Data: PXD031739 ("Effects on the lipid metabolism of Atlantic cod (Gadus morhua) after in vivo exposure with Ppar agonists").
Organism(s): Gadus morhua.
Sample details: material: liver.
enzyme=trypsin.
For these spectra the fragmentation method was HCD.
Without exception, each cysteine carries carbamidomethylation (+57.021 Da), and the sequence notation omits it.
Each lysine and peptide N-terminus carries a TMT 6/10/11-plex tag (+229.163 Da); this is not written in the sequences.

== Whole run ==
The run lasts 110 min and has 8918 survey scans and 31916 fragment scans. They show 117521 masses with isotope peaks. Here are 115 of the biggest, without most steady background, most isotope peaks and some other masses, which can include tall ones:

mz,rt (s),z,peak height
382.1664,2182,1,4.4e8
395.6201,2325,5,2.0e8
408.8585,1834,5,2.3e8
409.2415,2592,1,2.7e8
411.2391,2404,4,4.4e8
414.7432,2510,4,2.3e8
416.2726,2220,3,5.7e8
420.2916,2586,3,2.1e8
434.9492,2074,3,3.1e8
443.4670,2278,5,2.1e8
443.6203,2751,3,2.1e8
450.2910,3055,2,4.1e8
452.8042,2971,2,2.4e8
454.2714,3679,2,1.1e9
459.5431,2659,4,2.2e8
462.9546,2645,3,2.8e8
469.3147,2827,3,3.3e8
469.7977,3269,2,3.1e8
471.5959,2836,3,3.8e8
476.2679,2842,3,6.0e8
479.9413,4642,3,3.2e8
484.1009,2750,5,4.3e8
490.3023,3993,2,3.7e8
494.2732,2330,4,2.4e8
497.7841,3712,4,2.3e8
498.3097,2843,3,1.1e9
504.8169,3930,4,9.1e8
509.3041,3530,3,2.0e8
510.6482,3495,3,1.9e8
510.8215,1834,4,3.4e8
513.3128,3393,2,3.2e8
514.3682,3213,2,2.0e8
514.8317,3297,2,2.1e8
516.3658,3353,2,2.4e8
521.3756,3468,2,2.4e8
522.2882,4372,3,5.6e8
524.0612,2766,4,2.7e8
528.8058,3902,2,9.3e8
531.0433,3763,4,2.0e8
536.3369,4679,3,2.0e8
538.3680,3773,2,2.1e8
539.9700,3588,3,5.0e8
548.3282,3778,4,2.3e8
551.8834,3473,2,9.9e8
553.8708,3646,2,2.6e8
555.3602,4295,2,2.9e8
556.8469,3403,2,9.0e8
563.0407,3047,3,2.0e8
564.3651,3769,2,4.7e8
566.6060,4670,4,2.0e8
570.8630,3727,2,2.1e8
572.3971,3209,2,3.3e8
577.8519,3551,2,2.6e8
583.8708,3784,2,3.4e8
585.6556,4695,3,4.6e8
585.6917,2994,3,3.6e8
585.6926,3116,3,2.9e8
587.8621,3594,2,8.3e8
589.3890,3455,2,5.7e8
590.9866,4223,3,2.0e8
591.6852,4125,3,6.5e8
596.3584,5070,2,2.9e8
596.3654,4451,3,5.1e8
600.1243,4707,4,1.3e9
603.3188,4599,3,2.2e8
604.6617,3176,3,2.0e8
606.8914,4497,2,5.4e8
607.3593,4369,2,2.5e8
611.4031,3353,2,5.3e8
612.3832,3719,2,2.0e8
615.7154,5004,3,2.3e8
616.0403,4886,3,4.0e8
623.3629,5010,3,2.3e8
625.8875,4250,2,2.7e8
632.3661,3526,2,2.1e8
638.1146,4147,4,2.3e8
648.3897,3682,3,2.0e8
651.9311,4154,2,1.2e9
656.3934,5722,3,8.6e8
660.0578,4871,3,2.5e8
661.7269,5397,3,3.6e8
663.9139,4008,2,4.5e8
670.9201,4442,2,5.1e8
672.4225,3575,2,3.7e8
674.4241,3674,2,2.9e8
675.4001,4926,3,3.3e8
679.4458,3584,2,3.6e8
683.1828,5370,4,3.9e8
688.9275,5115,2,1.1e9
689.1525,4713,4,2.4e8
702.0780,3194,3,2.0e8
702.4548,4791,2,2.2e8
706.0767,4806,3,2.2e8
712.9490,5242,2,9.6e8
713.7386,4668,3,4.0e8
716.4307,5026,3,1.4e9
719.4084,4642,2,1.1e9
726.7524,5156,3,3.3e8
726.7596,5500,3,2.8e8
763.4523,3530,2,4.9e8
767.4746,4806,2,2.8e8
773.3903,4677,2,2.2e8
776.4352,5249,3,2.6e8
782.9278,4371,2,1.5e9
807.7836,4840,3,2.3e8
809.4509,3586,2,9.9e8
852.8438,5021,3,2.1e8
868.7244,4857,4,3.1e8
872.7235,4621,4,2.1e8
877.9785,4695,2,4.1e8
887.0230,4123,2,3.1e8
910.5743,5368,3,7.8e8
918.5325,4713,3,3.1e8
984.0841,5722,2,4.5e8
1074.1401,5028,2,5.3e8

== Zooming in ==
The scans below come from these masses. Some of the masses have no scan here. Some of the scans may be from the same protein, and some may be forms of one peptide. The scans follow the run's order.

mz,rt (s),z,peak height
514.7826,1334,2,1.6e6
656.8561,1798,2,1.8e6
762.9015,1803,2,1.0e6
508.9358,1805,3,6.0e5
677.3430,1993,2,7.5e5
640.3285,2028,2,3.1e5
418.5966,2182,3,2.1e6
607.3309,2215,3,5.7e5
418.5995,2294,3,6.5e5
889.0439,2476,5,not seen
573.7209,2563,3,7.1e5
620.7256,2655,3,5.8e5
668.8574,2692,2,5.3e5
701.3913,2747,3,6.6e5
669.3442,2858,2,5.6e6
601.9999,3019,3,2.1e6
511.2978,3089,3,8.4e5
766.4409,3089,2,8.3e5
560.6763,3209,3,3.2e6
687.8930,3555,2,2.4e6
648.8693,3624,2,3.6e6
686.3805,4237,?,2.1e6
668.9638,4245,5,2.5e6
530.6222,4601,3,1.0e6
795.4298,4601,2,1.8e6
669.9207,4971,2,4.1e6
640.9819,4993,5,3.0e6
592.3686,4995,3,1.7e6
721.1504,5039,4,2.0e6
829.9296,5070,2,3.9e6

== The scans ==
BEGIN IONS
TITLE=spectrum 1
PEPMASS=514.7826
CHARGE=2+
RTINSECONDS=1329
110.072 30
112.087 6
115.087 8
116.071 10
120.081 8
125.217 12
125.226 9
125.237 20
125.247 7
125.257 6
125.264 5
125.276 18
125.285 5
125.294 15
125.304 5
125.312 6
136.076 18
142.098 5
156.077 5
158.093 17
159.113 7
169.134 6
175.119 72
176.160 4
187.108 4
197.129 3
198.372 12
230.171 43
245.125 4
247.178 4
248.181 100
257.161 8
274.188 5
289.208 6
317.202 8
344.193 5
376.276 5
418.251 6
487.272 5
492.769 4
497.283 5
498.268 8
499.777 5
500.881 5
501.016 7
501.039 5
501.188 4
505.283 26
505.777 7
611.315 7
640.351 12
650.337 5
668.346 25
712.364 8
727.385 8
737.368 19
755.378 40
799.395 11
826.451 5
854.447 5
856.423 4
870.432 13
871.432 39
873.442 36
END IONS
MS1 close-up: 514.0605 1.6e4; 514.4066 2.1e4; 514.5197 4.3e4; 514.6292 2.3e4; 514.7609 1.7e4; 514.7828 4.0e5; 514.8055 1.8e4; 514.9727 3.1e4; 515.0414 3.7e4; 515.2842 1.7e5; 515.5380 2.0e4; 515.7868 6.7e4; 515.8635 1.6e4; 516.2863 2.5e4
Best match: STSYSVR
ID confidence: 0.99
Also possible: none found
Fragment annotation:
- 112.087: imm. R-NH3
- 136.076: imm. Y
- 158.093: y_1-NH3
- 175.119: y_1
- 230.171: intact tag
- 257.161: y_2-NH3
- 274.188: y_2
- 289.208: a_1
- 317.202: b_1
- 344.193: y_3-NH3
- 418.251: b_2
- 487.272: b_3-H2O
- 505.283: b_3
- 505.777: p-H2O^2
- 611.315: y_5
- 640.351: a_4
- 650.337: b_4-H2O
- 668.346: b_4
- 712.364: y_6
- 727.385: a_5
- 737.368: b_5-H2O
- 755.378: b_5
- 826.451: a_6
- 854.447: b_6

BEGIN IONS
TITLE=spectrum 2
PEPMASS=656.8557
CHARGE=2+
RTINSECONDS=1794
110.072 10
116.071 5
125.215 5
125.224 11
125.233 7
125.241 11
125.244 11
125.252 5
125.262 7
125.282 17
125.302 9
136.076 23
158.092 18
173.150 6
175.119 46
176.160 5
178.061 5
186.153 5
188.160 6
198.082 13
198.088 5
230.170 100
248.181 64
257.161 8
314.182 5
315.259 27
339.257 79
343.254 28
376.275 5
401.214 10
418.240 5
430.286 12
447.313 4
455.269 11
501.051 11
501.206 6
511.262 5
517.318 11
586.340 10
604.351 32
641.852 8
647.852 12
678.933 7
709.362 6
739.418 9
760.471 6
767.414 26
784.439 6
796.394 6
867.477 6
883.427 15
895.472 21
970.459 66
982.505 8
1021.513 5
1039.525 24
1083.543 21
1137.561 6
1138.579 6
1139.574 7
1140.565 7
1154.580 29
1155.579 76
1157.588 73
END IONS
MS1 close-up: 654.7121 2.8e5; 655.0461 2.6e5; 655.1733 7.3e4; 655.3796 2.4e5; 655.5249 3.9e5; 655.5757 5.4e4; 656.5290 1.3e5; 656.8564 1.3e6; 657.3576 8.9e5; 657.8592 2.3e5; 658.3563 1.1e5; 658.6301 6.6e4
Best match: ISSSYQSGVR
ID confidence: 0.99
Also possible: none found
Fragment annotation:
- 136.076: imm. Y
- 158.092: y_1-NH3
- 175.119: y_1
- 230.170: intact tag
- 257.161: y_2-NH3
- 314.182: y_3-NH3
- 315.259: a_1
- 343.254: b_1
- 401.214: y_4-NH3
- 418.240: y_4
- 430.286: b_2
- 517.318: b_3
- 586.340: b_4-H2O
- 604.351: b_4
- 647.852: p-H2O^2
- 709.362: y_6
- 739.418: a_5
- 767.414: b_5
- 796.394: y_7
- 867.477: a_6
- 883.427: y_8
- 895.472: b_6
- 970.459: y_9
- 982.505: b_7
- 1021.513: b_8-H2O
- 1039.525: b_8

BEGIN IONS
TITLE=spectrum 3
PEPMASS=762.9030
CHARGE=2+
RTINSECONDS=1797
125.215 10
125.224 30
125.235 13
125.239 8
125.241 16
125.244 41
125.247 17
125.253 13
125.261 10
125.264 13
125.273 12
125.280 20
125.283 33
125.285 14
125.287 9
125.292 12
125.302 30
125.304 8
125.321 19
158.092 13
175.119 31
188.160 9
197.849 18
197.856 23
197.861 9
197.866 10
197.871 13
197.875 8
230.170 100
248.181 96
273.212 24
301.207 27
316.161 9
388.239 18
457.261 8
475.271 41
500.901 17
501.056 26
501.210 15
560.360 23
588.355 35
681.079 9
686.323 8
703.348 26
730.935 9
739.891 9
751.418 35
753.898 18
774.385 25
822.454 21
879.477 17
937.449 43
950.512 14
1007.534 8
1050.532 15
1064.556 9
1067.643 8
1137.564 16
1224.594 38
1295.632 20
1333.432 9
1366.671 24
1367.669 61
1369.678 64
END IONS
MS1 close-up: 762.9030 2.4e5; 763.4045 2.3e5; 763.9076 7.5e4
Best match: ASSIYAGAGGQGTR
ID confidence: 0.99
Also possible: none found
Fragment annotation:
- 158.092: y_1-NH3
- 175.119: y_1
- 230.170: intact tag
- 273.212: a_1
- 301.207: b_1
- 316.161: y_3-NH3
- 388.239: b_2
- 457.261: b_3-H2O
- 475.271: b_3
- 560.360: a_4
- 588.355: b_4
- 686.323: y_8-NH3
- 703.348: y_8
- 751.418: b_5
- 753.898: p-H2O^2
- 774.385: y_9
- 822.454: b_6
- 879.477: b_7
- 937.449: y_10
- 950.512: b_8
- 1007.534: b_9
- 1050.532: y_11
- 1064.556: b_10
- 1137.564: y_12
- 1224.594: y_13

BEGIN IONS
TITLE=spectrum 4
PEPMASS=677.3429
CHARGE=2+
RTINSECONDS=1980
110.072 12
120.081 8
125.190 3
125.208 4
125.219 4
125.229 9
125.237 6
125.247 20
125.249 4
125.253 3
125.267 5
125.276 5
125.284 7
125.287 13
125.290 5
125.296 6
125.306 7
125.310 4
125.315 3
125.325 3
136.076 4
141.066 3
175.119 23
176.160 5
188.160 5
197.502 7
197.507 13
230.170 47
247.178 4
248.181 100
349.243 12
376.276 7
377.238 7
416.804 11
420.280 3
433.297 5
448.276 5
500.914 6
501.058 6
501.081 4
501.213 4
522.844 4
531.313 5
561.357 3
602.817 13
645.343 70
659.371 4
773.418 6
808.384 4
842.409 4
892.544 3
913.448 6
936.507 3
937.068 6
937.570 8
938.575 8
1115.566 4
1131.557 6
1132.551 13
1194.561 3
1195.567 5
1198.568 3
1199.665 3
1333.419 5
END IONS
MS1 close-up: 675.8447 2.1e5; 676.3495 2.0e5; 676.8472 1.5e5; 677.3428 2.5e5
Best match: FAM(ox)QNLNDR
ID confidence: 0.90
Also possible: none found
Fragment annotation:
- 120.081: imm. F
- 175.119: y_1
- 230.170: intact tag
- 349.243: a_1
- 377.238: b_1
- 420.280: a_2
- 448.276: b_2
- 531.313: b_3-CH4SO
- 645.343: p-CH4SO^2
- 659.371: b_4-CH4SO
- 773.418: b_5-CH4SO
- 842.409: y_7-CH4SO
- 913.448: y_8-CH4SO
- 1115.566: b_8-CH4SO

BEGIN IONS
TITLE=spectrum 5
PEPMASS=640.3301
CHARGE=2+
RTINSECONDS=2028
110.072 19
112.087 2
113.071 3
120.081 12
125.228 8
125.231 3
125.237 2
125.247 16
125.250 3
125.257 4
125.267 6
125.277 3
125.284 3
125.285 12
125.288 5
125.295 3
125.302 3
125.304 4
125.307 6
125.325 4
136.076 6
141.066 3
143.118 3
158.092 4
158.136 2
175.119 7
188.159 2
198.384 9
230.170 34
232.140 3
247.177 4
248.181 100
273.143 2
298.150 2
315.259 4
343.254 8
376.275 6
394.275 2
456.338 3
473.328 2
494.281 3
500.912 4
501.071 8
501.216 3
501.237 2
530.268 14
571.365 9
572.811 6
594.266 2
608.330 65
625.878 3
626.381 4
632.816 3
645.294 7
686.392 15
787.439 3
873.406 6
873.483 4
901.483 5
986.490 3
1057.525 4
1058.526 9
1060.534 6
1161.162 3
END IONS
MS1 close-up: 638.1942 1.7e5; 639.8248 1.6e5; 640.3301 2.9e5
Best match: LIDDTNM(ox)GR
ID confidence: 0.90
Also possible: none found
Fragment annotation:
- 112.087: imm. R-NH3
- 158.092: y_1-NH3
- 175.119: y_1
- 230.170: intact tag
- 232.140: y_2
- 315.259: a_1
- 343.254: b_1
- 456.338: b_2
- 530.268: y_5-CH4SO
- 571.365: b_3
- 594.266: y_5
- 608.330: p-CH4SO^2
- 645.294: y_6-CH4SO
- 686.392: b_4
- 787.439: b_5
- 873.406: y_8-CH4SO
- 873.483: a_6
- 901.483: b_6

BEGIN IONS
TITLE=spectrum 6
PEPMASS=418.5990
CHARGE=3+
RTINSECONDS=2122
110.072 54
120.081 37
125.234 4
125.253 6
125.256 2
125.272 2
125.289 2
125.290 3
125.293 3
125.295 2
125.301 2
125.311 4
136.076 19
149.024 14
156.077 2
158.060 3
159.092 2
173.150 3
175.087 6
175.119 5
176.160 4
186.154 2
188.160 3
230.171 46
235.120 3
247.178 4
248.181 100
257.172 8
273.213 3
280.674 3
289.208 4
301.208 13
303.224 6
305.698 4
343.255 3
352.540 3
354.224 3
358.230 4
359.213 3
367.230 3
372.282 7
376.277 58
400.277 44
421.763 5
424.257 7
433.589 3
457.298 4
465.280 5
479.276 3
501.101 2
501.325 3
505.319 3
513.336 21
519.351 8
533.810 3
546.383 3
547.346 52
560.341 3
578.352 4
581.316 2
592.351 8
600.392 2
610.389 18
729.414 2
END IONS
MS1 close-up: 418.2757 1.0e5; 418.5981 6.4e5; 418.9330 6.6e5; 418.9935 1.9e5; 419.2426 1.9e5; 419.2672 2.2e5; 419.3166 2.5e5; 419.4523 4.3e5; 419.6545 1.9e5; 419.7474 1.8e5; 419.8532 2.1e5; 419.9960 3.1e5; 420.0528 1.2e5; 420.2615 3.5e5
Best match: AVFPPHK
ID confidence: 0.98
Also possible: none found
Fragment annotation:
- 110.072: imm. H
- 120.081: imm. F
- 230.171: intact tag
- 235.120: internal PH
- 257.172: y_2^2
- 273.213: a_1
- 301.208: b_1
- 305.698: y_3^2
- 354.224: y_4^2
- 372.282: a_2
- 376.277: y_1
- 400.277: b_2
- 513.336: y_2
- 519.351: a_3
- 547.346: b_3
- 610.389: y_3

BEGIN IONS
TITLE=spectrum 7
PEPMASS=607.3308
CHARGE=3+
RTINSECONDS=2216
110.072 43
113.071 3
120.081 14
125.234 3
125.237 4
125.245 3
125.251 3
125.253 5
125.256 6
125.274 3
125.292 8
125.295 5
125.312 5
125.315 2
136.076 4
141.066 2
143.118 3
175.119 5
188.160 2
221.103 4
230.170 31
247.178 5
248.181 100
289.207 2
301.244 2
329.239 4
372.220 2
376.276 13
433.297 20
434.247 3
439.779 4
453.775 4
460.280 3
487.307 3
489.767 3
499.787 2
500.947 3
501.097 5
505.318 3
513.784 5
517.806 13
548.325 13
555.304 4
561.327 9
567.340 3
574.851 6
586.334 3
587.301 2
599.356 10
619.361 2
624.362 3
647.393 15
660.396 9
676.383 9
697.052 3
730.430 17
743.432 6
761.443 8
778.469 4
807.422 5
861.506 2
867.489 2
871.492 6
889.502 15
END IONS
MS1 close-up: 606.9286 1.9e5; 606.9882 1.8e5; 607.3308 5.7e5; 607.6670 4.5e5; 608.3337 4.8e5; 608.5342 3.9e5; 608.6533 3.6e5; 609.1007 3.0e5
Best match: VMTVTQHM(ox)VDGK
ID confidence: 0.99
Also possible: none found
Fragment annotation:
- 110.072: imm. H
- 230.170: intact tag
- 301.244: a_1
- 329.239: b_1
- 376.276: y_1
- 433.297: y_2
- 460.280: b_2
- 513.784: b_7^2
- 548.325: y_3
- 561.327: b_3
- 587.301: b_8^2
- 647.393: y_4
- 660.396: b_4
- 730.430: y_5-CH4SO
- 743.432: b_5-H2O
- 761.443: b_5
- 861.506: a_6
- 867.489: y_6-CH4SO
- 871.492: b_6-H2O
- 889.502: b_6

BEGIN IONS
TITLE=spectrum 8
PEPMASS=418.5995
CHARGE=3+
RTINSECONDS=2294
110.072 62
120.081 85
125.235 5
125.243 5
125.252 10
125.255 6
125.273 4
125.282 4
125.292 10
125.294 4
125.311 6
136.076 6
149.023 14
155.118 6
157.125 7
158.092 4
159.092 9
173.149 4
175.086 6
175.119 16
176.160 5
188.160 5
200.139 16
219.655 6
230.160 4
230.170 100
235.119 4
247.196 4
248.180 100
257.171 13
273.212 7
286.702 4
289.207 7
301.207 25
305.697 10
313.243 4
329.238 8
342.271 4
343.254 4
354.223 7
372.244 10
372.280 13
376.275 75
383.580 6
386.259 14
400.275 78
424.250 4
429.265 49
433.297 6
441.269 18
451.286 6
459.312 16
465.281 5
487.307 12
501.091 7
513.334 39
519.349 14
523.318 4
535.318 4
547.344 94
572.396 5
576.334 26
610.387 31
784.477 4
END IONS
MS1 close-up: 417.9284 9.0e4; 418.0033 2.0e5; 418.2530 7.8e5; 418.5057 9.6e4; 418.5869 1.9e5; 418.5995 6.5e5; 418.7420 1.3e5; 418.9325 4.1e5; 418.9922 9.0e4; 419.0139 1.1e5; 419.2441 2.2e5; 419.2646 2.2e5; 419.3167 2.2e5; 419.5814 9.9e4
Same precursor as scan 6, but 3 min later. The peaks in common include scan 6's b_2, b_3, y_1, y_2, y_2^2, y_3, y_3^2 and y_4^2.
Best match: AVFPPHK
ID confidence: 0.90
Also possible: none found
Fragment annotation:
- 110.072: imm. H
- 120.081: imm. F
- 230.170: intact tag
- 235.119: internal PH
- 257.171: y_2^2
- 273.212: a_1
- 301.207: b_1
- 305.697: y_3^2
- 354.223: y_4^2
- 372.280: a_2
- 376.275: y_1
- 400.275: b_2
- 513.334: y_2
- 519.349: a_3
- 547.344: b_3
- 610.387: y_3

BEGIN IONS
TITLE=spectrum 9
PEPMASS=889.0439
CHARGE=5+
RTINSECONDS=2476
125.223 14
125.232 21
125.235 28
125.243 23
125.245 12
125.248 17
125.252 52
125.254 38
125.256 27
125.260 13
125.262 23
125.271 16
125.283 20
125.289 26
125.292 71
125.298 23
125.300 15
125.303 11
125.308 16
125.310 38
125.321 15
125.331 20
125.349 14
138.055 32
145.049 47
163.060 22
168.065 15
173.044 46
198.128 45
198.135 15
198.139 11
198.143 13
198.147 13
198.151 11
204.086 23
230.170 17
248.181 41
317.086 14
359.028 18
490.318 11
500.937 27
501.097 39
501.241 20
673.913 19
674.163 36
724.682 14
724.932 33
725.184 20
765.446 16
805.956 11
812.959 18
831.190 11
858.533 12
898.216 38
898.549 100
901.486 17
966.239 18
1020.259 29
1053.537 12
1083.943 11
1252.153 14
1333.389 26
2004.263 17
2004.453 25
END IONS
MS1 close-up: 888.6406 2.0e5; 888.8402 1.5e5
Best match: not identified

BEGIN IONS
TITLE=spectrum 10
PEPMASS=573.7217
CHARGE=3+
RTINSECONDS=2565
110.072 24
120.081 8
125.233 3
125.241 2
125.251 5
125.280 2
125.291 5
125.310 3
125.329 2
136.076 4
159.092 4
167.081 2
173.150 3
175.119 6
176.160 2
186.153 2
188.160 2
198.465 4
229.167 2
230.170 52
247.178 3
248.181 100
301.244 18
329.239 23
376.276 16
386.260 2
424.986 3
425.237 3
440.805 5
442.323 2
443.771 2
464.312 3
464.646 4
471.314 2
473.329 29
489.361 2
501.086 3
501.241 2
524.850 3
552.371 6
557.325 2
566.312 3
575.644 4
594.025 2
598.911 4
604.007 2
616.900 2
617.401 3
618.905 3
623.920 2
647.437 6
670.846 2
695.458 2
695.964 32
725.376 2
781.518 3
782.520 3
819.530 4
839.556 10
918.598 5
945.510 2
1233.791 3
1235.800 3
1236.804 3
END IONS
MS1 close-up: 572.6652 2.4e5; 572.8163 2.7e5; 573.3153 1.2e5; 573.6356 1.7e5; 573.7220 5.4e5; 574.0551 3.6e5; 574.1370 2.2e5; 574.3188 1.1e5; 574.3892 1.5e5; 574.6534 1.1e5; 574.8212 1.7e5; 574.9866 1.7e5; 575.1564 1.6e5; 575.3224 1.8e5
Best match: VPPKPAVVPK
ID confidence: 0.98
Also possible: none found
Fragment annotation:
- 230.170: intact tag
- 301.244: a_1
- 329.239: b_1
- 376.276: y_1
- 440.805: b_4^2
- 464.312: y_9^3
- 464.646: y_9^3 M+1
- 473.329: y_2
- 524.850: b_6^2
- 552.371: internal PPK
- 598.911: y_7^2
- 623.920: b_8^2
- 647.437: y_8^2
- 695.964: y_9^2
- 819.530: internal PPKPAV
- 839.556: y_6

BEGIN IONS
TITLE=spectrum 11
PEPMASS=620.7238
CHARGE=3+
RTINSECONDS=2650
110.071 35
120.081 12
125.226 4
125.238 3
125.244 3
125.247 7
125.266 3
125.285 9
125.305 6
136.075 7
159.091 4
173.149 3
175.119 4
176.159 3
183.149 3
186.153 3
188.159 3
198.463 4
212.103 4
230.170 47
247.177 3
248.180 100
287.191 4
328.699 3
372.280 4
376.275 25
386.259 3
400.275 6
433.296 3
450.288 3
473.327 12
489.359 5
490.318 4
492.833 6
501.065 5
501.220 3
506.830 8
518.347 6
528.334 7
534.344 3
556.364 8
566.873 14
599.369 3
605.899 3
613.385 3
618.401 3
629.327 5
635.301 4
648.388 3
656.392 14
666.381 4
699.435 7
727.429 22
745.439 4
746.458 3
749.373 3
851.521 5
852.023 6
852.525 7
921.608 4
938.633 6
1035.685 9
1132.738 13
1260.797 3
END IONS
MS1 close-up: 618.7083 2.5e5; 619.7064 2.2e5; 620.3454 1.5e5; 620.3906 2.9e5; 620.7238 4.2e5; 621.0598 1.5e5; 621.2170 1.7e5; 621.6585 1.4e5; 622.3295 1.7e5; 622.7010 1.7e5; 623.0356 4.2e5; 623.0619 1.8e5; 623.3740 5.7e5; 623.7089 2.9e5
Best match: GLQAGAPPPIVRPK as its M+1 isotope
ID confidence: 0.99
Also possible: none found
Fragment annotation:
- 230.170: intact tag
- 287.191: b_1
- 372.280: a_2
- 376.275: y_1
- 400.275: b_2
- 473.327: y_2
- 518.347: y_7^2
- 528.334: b_3
- 566.873: y_8^2
- 599.369: b_4
- 656.392: b_5
- 699.435: a_6
- 727.429: b_6
- 921.608: y_6-NH3
- 938.633: y_6
- 1035.685: y_7
- 1132.738: y_8
- 1260.797: y_10

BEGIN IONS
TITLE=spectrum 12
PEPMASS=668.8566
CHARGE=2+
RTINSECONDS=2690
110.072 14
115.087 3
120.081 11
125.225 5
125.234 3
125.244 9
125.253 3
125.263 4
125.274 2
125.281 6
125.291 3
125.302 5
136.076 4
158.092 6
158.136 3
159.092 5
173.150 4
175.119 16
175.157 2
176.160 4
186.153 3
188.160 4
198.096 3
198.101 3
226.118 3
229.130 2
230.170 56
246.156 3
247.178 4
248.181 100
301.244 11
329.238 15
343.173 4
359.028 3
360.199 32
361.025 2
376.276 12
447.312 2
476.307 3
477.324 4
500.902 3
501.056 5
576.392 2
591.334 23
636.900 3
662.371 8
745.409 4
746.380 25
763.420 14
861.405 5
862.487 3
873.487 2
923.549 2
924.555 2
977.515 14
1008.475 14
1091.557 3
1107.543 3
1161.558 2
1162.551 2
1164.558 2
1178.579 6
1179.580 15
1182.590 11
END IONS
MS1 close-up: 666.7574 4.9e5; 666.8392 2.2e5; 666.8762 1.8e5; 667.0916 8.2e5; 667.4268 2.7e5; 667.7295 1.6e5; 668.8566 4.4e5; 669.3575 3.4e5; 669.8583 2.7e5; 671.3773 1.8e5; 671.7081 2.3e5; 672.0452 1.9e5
Best match: VFDATVDNAR
ID confidence: 0.99
Also possible: none found
Fragment annotation:
- 120.081: imm. F
- 158.092: y_1-NH3
- 175.119: y_1
- 229.130: y_2-NH3
- 230.170: intact tag
- 246.156: y_2
- 301.244: a_1
- 329.238: b_1
- 343.173: y_3-NH3
- 360.199: y_3
- 476.307: b_2
- 591.334: b_3
- 662.371: b_4
- 745.409: b_5-H2O
- 746.380: y_7
- 763.420: b_5
- 861.405: y_8
- 862.487: b_6
- 977.515: b_7
- 1008.475: y_9
- 1091.557: b_8

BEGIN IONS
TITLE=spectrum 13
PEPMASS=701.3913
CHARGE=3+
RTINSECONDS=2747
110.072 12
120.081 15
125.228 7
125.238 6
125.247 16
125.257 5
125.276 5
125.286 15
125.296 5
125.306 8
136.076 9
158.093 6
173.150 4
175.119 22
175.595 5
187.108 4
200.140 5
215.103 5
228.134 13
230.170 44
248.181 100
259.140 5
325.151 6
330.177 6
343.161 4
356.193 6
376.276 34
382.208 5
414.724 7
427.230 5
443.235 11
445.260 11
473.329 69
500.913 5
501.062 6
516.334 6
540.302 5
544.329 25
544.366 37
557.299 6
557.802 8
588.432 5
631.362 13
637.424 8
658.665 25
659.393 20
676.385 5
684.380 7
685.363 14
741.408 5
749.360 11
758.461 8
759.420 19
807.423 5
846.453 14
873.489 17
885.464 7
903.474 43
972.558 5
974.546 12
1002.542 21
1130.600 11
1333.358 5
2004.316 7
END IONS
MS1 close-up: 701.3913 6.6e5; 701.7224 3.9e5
Best match: SQVSQSGVQVDVDAPK
ID confidence: 0.99
Also possible: none found
Fragment annotation:
- 187.108: internal VS
- 200.140: internal QV-CO
- 215.103: internal VD
- 228.134: internal QV
- 230.170: intact tag
- 343.161: internal QVD
- 376.276: y_1
- 445.260: b_2
- 473.329: y_2
- 516.334: a_3
- 544.329: b_3
- 544.366: y_3
- 631.362: b_4
- 659.393: y_4
- 741.408: b_5-H2O
- 758.461: y_5
- 759.420: b_5
- 846.453: b_6
- 873.489: y_6
- 885.464: b_7-H2O
- 903.474: b_7
- 972.558: y_7
- 974.546: a_8
- 1002.542: b_8
- 1130.600: b_9

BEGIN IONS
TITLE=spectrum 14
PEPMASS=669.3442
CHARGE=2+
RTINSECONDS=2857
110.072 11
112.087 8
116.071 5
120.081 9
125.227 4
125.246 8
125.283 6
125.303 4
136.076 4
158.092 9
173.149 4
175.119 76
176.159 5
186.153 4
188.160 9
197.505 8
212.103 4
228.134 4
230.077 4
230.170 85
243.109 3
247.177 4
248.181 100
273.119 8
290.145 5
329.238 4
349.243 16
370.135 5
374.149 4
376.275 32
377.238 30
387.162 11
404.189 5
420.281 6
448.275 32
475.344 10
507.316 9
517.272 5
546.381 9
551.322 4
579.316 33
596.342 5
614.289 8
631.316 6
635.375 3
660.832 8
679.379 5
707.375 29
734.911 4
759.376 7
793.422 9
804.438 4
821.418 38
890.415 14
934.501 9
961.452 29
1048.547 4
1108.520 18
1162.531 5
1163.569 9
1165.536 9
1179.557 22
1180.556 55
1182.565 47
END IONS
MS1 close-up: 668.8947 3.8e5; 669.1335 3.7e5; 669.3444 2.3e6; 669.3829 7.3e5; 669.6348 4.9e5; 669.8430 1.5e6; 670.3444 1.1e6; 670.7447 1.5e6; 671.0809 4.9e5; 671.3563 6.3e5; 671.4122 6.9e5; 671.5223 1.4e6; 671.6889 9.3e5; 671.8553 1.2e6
Relative to scan 4, the neutral mass is about 16.00 Da lighter. Shared peaks include that scan's b_1, b_2 and y_1.
Best match: FAMQNLNDR
ID confidence: 0.99
Also possible: none found
Fragment annotation:
- 112.087: imm. R-NH3
- 120.081: imm. F
- 158.092: y_1-NH3
- 175.119: y_1
- 228.134: internal NL
- 230.077: internal ND
- 230.170: intact tag
- 243.109: internal QN
- 273.119: y_2-NH3
- 290.145: y_2
- 349.243: a_1
- 374.149: internal MQN
- 377.238: b_1
- 387.162: y_3-NH3
- 404.189: y_3
- 420.281: a_2
- 448.275: b_2
- 517.272: y_4
- 551.322: a_3
- 579.316: b_3
- 614.289: y_5-NH3
- 631.316: y_5
- 660.832: p-NH3^2
- 679.379: a_4
- 707.375: b_4
- 759.376: y_6
- 793.422: a_5
- 821.418: b_5
- 890.415: y_7
- 934.501: b_6
- 961.452: y_8
- 1048.547: b_7
- 1163.569: b_8

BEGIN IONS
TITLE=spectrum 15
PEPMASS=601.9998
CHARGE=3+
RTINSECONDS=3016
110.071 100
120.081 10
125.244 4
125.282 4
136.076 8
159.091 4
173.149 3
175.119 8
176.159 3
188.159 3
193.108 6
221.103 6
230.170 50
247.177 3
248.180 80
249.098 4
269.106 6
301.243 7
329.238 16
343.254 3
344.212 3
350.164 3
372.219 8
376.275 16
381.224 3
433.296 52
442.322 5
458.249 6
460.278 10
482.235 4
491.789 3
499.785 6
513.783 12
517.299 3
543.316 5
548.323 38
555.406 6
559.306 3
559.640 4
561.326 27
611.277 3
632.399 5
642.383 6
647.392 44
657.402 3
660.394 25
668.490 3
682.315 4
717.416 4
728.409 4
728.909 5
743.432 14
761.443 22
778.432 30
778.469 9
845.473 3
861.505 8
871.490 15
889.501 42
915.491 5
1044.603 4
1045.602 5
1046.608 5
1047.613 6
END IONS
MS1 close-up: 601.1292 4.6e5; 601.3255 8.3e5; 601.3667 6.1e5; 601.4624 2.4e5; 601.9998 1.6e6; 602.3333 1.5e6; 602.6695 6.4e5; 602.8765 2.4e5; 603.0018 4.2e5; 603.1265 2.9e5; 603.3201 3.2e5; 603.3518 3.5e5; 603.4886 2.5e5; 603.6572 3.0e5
Against scan 7, this peptide measures about 15.99 Da lighter. Shared peaks include that scan's b_4, b_5, b_6, b_7^2, y_1, y_2, y_3 and y_4.
Best match: VMTVTQHMVDGK
ID confidence: 0.99
Also possible: none found
Fragment annotation:
- 110.071: imm. H
- 230.170: intact tag
- 269.106: internal HM
- 301.243: a_1
- 329.238: b_1
- 376.275: y_1
- 433.296: y_2
- 458.249: y_6^2
- 460.278: b_2
- 513.783: b_7^2
- 543.316: b_3-H2O
- 548.323: y_3
- 561.326: b_3
- 632.399: a_4
- 642.383: b_4-H2O
- 647.392: y_4
- 660.394: b_4
- 743.432: b_5-H2O
- 761.443: b_5
- 778.432: y_5
- 861.505: a_6
- 871.490: b_6-H2O
- 889.501: b_6
- 915.491: y_6

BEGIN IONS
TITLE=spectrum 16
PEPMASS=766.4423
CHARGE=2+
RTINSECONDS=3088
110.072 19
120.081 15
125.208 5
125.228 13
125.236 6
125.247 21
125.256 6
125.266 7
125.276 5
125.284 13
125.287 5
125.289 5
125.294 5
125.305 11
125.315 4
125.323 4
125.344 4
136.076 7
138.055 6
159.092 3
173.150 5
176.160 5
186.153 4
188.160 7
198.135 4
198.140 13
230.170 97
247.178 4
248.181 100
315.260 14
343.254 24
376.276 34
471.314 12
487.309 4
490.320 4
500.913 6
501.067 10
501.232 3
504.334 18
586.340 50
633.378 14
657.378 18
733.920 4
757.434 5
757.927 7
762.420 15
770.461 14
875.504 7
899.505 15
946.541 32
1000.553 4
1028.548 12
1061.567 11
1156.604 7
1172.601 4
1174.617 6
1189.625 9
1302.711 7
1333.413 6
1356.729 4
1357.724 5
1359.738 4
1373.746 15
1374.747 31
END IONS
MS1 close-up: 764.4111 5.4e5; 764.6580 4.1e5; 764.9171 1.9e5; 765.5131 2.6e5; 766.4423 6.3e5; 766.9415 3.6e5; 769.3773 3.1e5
Best match: LQDALEEQK
ID confidence: 0.99
Also possible: none found
Fragment annotation:
- 230.170: intact tag
- 315.260: a_1
- 343.254: b_1
- 376.276: y_1
- 471.314: b_2
- 487.309: y_2-NH3
- 504.334: y_2
- 586.340: b_3
- 633.378: y_3
- 657.378: b_4
- 757.434: p-H2O^2
- 757.927: p-NH3^2
- 762.420: y_4
- 770.461: b_5
- 875.504: y_5
- 899.505: b_6
- 946.541: y_6
- 1000.553: a_7
- 1028.548: b_7
- 1061.567: y_7
- 1156.604: b_8
- 1172.601: y_8-NH3
- 1189.625: y_8

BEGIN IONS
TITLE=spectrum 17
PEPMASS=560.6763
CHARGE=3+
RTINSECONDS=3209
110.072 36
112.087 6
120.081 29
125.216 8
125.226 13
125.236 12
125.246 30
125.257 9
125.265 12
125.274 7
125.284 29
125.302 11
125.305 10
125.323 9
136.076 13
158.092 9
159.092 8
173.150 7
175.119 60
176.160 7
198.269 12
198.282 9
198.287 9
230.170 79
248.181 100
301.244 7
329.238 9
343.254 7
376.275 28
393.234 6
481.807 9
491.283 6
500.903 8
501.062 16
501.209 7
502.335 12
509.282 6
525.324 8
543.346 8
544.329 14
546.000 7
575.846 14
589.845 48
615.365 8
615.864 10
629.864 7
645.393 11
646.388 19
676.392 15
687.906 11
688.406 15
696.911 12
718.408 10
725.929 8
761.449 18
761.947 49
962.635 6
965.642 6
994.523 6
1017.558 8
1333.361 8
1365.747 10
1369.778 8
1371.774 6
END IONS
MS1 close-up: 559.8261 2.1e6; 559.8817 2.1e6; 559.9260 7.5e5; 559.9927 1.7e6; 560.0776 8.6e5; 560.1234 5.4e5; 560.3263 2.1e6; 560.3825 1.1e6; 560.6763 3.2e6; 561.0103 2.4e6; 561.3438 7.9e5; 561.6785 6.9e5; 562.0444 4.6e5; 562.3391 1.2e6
Best match: VKFESELTIR
ID confidence: 0.95
Also possible: none found
Fragment annotation:
- 112.087: imm. R-NH3
- 120.081: imm. F
- 158.092: y_1-NH3
- 175.119: y_1
- 230.170: intact tag
- 301.244: a_1
- 329.238: b_1
- 481.807: b_4^2
- 502.335: y_4
- 525.324: b_5^2
- 589.845: b_6^2
- 646.388: b_7^2
- 676.392: y_9^2
- 687.906: b_8-H2O^2
- 688.406: b_8-H2O^2 M+1
- 696.911: b_8^2
- 718.408: y_6
- 994.523: y_8

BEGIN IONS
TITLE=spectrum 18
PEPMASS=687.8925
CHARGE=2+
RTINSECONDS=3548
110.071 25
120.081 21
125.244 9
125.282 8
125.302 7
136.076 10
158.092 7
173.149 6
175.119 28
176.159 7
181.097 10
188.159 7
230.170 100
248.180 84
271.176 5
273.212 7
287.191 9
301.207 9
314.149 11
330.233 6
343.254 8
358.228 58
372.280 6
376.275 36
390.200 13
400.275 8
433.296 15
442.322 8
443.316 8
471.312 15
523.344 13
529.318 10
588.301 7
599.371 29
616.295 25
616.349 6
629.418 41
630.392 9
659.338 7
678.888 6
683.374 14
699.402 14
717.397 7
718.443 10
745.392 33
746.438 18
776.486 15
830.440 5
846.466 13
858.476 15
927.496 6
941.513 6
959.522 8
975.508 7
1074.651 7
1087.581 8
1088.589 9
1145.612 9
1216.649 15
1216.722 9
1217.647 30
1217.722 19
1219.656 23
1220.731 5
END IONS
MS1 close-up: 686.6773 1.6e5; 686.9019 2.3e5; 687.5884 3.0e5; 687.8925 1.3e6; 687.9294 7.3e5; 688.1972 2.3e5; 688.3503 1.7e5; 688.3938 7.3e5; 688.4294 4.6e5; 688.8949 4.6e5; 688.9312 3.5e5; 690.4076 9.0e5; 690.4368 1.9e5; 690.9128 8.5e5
Best match: GLESELTQLR
ID confidence: 0.99
Also possible: none found
Fragment annotation:
- 158.092: y_1-NH3
- 175.119: y_1
- 230.170: intact tag
- 271.176: y_2-NH3
- 287.191: b_1
- 372.280: a_2
- 400.275: b_2
- 529.318: b_3
- 616.349: b_4
- 630.392: y_5
- 678.888: p-H2O^2
- 717.397: a_5
- 745.392: b_5
- 846.466: y_7
- 858.476: b_6
- 941.513: b_7-H2O
- 959.522: b_7
- 975.508: y_8
- 1087.581: b_8
- 1088.589: y_9

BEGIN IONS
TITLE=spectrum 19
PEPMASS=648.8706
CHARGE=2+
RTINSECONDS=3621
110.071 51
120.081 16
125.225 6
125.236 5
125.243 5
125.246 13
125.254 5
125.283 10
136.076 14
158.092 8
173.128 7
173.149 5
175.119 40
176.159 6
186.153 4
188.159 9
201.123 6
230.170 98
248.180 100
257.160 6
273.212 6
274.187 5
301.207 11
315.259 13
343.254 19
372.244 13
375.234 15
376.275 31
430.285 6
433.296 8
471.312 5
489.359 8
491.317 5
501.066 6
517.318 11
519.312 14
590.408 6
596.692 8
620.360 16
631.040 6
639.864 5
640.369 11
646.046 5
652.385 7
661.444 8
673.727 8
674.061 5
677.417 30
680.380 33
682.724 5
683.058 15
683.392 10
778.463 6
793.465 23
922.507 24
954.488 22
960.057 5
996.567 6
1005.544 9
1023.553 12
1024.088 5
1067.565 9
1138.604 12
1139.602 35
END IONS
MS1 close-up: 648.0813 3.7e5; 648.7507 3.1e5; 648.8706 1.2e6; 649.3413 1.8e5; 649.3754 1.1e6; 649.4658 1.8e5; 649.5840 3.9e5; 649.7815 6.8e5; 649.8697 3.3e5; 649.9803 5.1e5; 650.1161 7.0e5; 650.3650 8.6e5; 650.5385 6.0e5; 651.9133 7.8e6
Best match: LSSYLETVR
ID confidence: 0.99
Also possible: none found
Fragment annotation:
- 136.076: imm. Y
- 158.092: y_1-NH3
- 175.119: y_1
- 230.170: intact tag
- 257.160: y_2-NH3
- 274.187: y_2
- 315.259: a_1
- 343.254: b_1
- 375.234: y_3
- 430.285: b_2
- 517.318: b_3
- 639.864: p-H2O^2
- 652.385: a_4
- 680.380: b_4
- 793.465: b_5
- 922.507: b_6
- 954.488: y_8
- 1005.544: b_7-H2O
- 1023.553: b_7
Probable co-eluting peptide: AAFTPFGK (2+), giving b_2 372.244, y_1 376.275, y_2 433.296, b_3 519.312, b_4 620.360, y_4 677.417, y_5 778.463, y_7 996.567

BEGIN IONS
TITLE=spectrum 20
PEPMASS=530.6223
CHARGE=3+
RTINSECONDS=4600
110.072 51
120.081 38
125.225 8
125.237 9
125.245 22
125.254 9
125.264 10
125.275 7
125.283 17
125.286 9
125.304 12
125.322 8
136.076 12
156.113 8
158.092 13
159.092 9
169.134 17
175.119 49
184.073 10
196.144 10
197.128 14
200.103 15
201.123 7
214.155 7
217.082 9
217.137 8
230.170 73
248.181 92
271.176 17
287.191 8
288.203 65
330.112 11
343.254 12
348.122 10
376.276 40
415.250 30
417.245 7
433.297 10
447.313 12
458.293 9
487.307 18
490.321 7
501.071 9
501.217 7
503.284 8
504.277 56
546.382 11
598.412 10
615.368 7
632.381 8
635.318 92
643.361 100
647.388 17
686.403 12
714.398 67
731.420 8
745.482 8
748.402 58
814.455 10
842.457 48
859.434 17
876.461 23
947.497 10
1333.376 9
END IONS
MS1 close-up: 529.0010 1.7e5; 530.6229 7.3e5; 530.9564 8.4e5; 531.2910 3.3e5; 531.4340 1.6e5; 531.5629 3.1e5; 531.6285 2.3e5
Best match: GQDLAQIMSEIR
ID confidence: 0.99
Also possible: none found
Fragment annotation:
- 158.092: y_1-NH3
- 175.119: y_1
- 200.103: internal AQ
- 217.082: internal SE
- 230.170: intact tag
- 271.176: y_2-NH3
- 287.191: b_1
- 288.203: y_2
- 330.112: internal MSE-H2O
- 348.122: internal MSE
- 415.250: b_2
- 417.245: y_3
- 504.277: y_4
- 615.368: a_4
- 635.318: y_5
- 643.361: b_4
- 686.403: a_5
- 714.398: b_5
- 748.402: y_6
- 842.457: b_6
- 859.434: y_7-NH3
- 876.461: y_7
- 947.497: y_8

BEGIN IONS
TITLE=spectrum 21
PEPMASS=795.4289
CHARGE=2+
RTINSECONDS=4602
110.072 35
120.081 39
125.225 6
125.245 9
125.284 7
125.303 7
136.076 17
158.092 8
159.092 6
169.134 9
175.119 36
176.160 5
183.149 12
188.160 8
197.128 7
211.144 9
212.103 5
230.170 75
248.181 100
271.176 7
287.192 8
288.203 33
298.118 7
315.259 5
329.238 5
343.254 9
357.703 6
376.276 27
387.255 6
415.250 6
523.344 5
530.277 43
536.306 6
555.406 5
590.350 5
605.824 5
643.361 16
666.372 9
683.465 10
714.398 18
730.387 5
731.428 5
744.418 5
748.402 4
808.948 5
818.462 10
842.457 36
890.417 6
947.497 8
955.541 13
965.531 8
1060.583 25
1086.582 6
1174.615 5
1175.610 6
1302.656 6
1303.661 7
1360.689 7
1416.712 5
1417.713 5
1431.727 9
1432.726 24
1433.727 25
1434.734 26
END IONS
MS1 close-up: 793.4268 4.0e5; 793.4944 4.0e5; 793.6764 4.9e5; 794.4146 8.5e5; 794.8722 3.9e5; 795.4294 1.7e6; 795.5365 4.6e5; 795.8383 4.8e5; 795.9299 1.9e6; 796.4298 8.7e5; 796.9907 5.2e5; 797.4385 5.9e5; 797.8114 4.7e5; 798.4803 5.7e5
The same neutral mass as scan 20, at another charge and at about the same time. The peaks in common include that scan's b_2, b_4, b_5, b_6, y_1, y_2, y_6 and y_8.
Best match: GQDLAQIMSEIR
ID confidence: 0.99
Also possible: none found
Fragment annotation:
- 158.092: y_1-NH3
- 175.119: y_1
- 230.170: intact tag
- 271.176: y_2-NH3
- 287.192: b_1
- 288.203: y_2
- 387.255: a_2
- 415.250: b_2
- 530.277: b_3
- 643.361: b_4
- 714.398: b_5
- 730.387: y_6-H2O
- 748.402: y_6
- 842.457: b_6
- 947.497: y_8
- 955.541: b_7
- 1060.583: y_9
- 1086.582: b_8
- 1175.610: y_10
- 1302.656: b_10
- 1303.661: y_11

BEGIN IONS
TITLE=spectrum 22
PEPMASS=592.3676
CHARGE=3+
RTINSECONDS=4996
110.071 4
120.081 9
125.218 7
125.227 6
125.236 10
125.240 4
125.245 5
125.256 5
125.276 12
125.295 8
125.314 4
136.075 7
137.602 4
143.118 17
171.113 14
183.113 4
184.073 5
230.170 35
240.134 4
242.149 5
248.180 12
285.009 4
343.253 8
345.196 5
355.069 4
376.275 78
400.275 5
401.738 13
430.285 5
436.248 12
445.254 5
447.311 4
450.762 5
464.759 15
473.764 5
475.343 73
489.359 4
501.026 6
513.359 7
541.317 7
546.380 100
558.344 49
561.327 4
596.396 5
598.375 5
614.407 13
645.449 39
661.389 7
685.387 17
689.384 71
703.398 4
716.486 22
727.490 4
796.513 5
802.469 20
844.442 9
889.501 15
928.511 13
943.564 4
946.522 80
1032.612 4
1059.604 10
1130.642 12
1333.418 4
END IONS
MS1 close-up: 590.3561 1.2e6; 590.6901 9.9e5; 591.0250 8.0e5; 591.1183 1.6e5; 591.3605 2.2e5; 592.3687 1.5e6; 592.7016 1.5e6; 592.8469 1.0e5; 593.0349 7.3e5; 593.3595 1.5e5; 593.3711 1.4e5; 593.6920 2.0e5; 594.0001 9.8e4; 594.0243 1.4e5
Best match: LSQMLSGLAVAVK
ID confidence: 0.99
Also possible: none found
Fragment annotation:
- 143.118: internal GL-CO
- 171.113: internal GL
- 230.170: intact tag
- 242.149: internal GLA
- 343.253: b_1
- 376.275: y_1
- 430.285: b_2
- 475.343: y_2
- 541.317: b_3-NH3
- 546.380: y_3
- 558.344: b_3
- 645.449: y_4
- 661.389: a_4
- 689.384: b_4
- 716.486: y_5
- 802.469: b_5
- 889.501: b_6
- 928.511: b_7-H2O
- 946.522: b_7
- 1059.604: b_8
- 1130.642: b_9

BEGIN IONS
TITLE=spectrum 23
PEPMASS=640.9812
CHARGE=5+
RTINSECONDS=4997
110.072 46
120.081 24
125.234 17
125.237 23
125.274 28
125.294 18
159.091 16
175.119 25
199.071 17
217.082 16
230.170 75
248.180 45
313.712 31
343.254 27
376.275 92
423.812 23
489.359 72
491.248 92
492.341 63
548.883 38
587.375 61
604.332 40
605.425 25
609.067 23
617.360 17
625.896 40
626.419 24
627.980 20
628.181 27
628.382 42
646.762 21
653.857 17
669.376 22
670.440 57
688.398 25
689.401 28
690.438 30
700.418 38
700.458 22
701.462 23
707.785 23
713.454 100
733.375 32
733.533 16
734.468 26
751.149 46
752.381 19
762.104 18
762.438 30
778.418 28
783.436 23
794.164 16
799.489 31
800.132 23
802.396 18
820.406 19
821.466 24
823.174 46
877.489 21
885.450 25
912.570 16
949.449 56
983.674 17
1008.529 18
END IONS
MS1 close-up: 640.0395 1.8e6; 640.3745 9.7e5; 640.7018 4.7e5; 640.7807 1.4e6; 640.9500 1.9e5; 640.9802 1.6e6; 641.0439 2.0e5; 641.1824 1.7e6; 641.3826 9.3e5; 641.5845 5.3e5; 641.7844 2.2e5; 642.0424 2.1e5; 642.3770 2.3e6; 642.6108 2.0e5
Best match: M(ox)NLESEIEALKEELIHLKK as its M+1 isotope
ID confidence: 0.99
Also possible: none found
Fragment annotation:
- 110.072: imm. H
- 199.071: internal ES-H2O
- 217.082: internal ES
- 230.170: intact tag
- 376.275: y_1
- 423.812: y_3^2
- 491.248: b_2
- 492.341: y_4^2
- 548.883: y_5^2
- 604.332: b_3
- 605.425: y_6^2
- 609.067: y_9^3
- 627.980: p-CH4SO^5
- 628.181: p-CH4SO^5 M+1
- 628.382: p-CH4SO^5 M+2
- 646.762: y_10^3
- 669.376: b_4-CH4SO
- 670.440: y_11^3
- 713.454: y_12^3
- 733.375: b_4
- 733.533: y_2
- 734.468: y_8^2
- 751.149: y_13^3
- 794.164: y_14^3
- 802.396: b_5-H2O
- 820.406: b_5
- 823.174: y_15^3
- 885.450: b_6-CH4SO
- 949.449: b_6
- 983.674: y_4

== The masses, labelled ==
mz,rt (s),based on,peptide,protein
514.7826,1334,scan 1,STSYSVR,"Keratin 18a, tandem duplicate 1 (A0A8C4YVX1) (or a close relative)"
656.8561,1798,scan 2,ISSSYQSGVR,"Keratin 18a, tandem duplicate 1 (A0A8C4YVX1) (or a close relative)"
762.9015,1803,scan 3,ASSIYAGAGGQGTR,"Keratin 18a, tandem duplicate 1 (A0A8C4YVX1) (or a close relative)"
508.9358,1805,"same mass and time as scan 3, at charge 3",ASSIYAGAGGQGTR,"Keratin 18a, tandem duplicate 1 (A0A8C4YVX1) (or a close relative)"
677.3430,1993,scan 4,FAM(ox)QNLNDR,"Keratin 18a, tandem duplicate 1 (A0A8C4YVX1) (or a close relative)"
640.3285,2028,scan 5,LIDDTNM(ox)GR,"Keratin 18a, tandem duplicate 1 (A0A8C4YVX1) (or a close relative)"
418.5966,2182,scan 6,AVFPPHK,"Keratin 18a, tandem duplicate 1 (A0A8C4YVX1) (or a close relative)"
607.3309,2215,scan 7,VMTVTQHM(ox)VDGK,"Keratin 18a, tandem duplicate 1 (A0A8C4YVX1) (or a close relative)"
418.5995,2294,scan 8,AVFPPHK,"Keratin 18a, tandem duplicate 1 (A0A8C4YVX1) (or a close relative)"
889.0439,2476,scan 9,not assigned,-
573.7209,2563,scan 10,VPPKPAVVPK,rbck1
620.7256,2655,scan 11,GLQAGAPPPIVRPK as its M+1 isotope,rbck1
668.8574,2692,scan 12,VFDATVDNAR,"Keratin 18a, tandem duplicate 1 (A0A8C4YVX1) (or a close relative)"
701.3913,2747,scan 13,SQVSQSGVQVDVDAPK,"Keratin 18a, tandem duplicate 1 (A0A8C4YVX1) (or a close relative)"
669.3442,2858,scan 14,FAMQNLNDR,"Keratin 18a, tandem duplicate 1 (A0A8C4YVX1) (or a close relative)"
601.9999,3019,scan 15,VMTVTQHMVDGK,"Keratin 18a, tandem duplicate 1 (A0A8C4YVX1) (or a close relative)"
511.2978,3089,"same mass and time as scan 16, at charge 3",LQDALEEQK,"Keratin 18a, tandem duplicate 1 (A0A8C4YVX1) (or a close relative)"
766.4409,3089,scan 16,LQDALEEQK,"Keratin 18a, tandem duplicate 1 (A0A8C4YVX1) (or a close relative)"
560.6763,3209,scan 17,VKFESELTIR,"Keratin 18a, tandem duplicate 1 (A0A8C4YVX1) (or a close relative)"
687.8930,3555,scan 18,GLESELTQLR,"Keratin 18a, tandem duplicate 1 (A0A8C4YVX1) (or a close relative)"
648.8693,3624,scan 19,LSSYLETVR,"Keratin 18a, tandem duplicate 1 (A0A8C4YVX1) (or a close relative)"
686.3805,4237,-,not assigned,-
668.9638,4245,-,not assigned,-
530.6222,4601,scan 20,GQDLAQIMSEIR,"Keratin 18a, tandem duplicate 1 (A0A8C4YVX1) (or a close relative)"
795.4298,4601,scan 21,GQDLAQIMSEIR,"Keratin 18a, tandem duplicate 1 (A0A8C4YVX1) (or a close relative)"
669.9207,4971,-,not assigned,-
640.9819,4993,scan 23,M(ox)NLESEIEALKEELIHLKK as its M+1 isotope,"Keratin 18a, tandem duplicate 1 (A0A8C4YVX1) (or a close relative)"
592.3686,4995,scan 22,LSQMLSGLAVAVK,rbck1
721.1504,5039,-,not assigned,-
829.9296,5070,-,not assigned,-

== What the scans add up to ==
- Scans 1, 2, 3, 4, 5, 6, 7, 8, 12, 13, 14, 15, 16, 17, 18, 19, 20, 21 and 23: 15 peptides of Keratin 18a, tandem duplicate 1 (LOC115539991, A0A8C4YVX1). These scans cover residues 6-12, 30-60, 102-119, 160-169, 186-195, 208-235, 246-273, 364-373, 411-419 and 426-437 of its 448 residues.
- Scans 10, 11 and 22: 3 peptides of RanBP-type and C3HC4-type zinc finger-containing protein 1 (rbck1, A0A8C4YXQ7). These scans cover residues 34-46 and 171-194 of its 513 residues.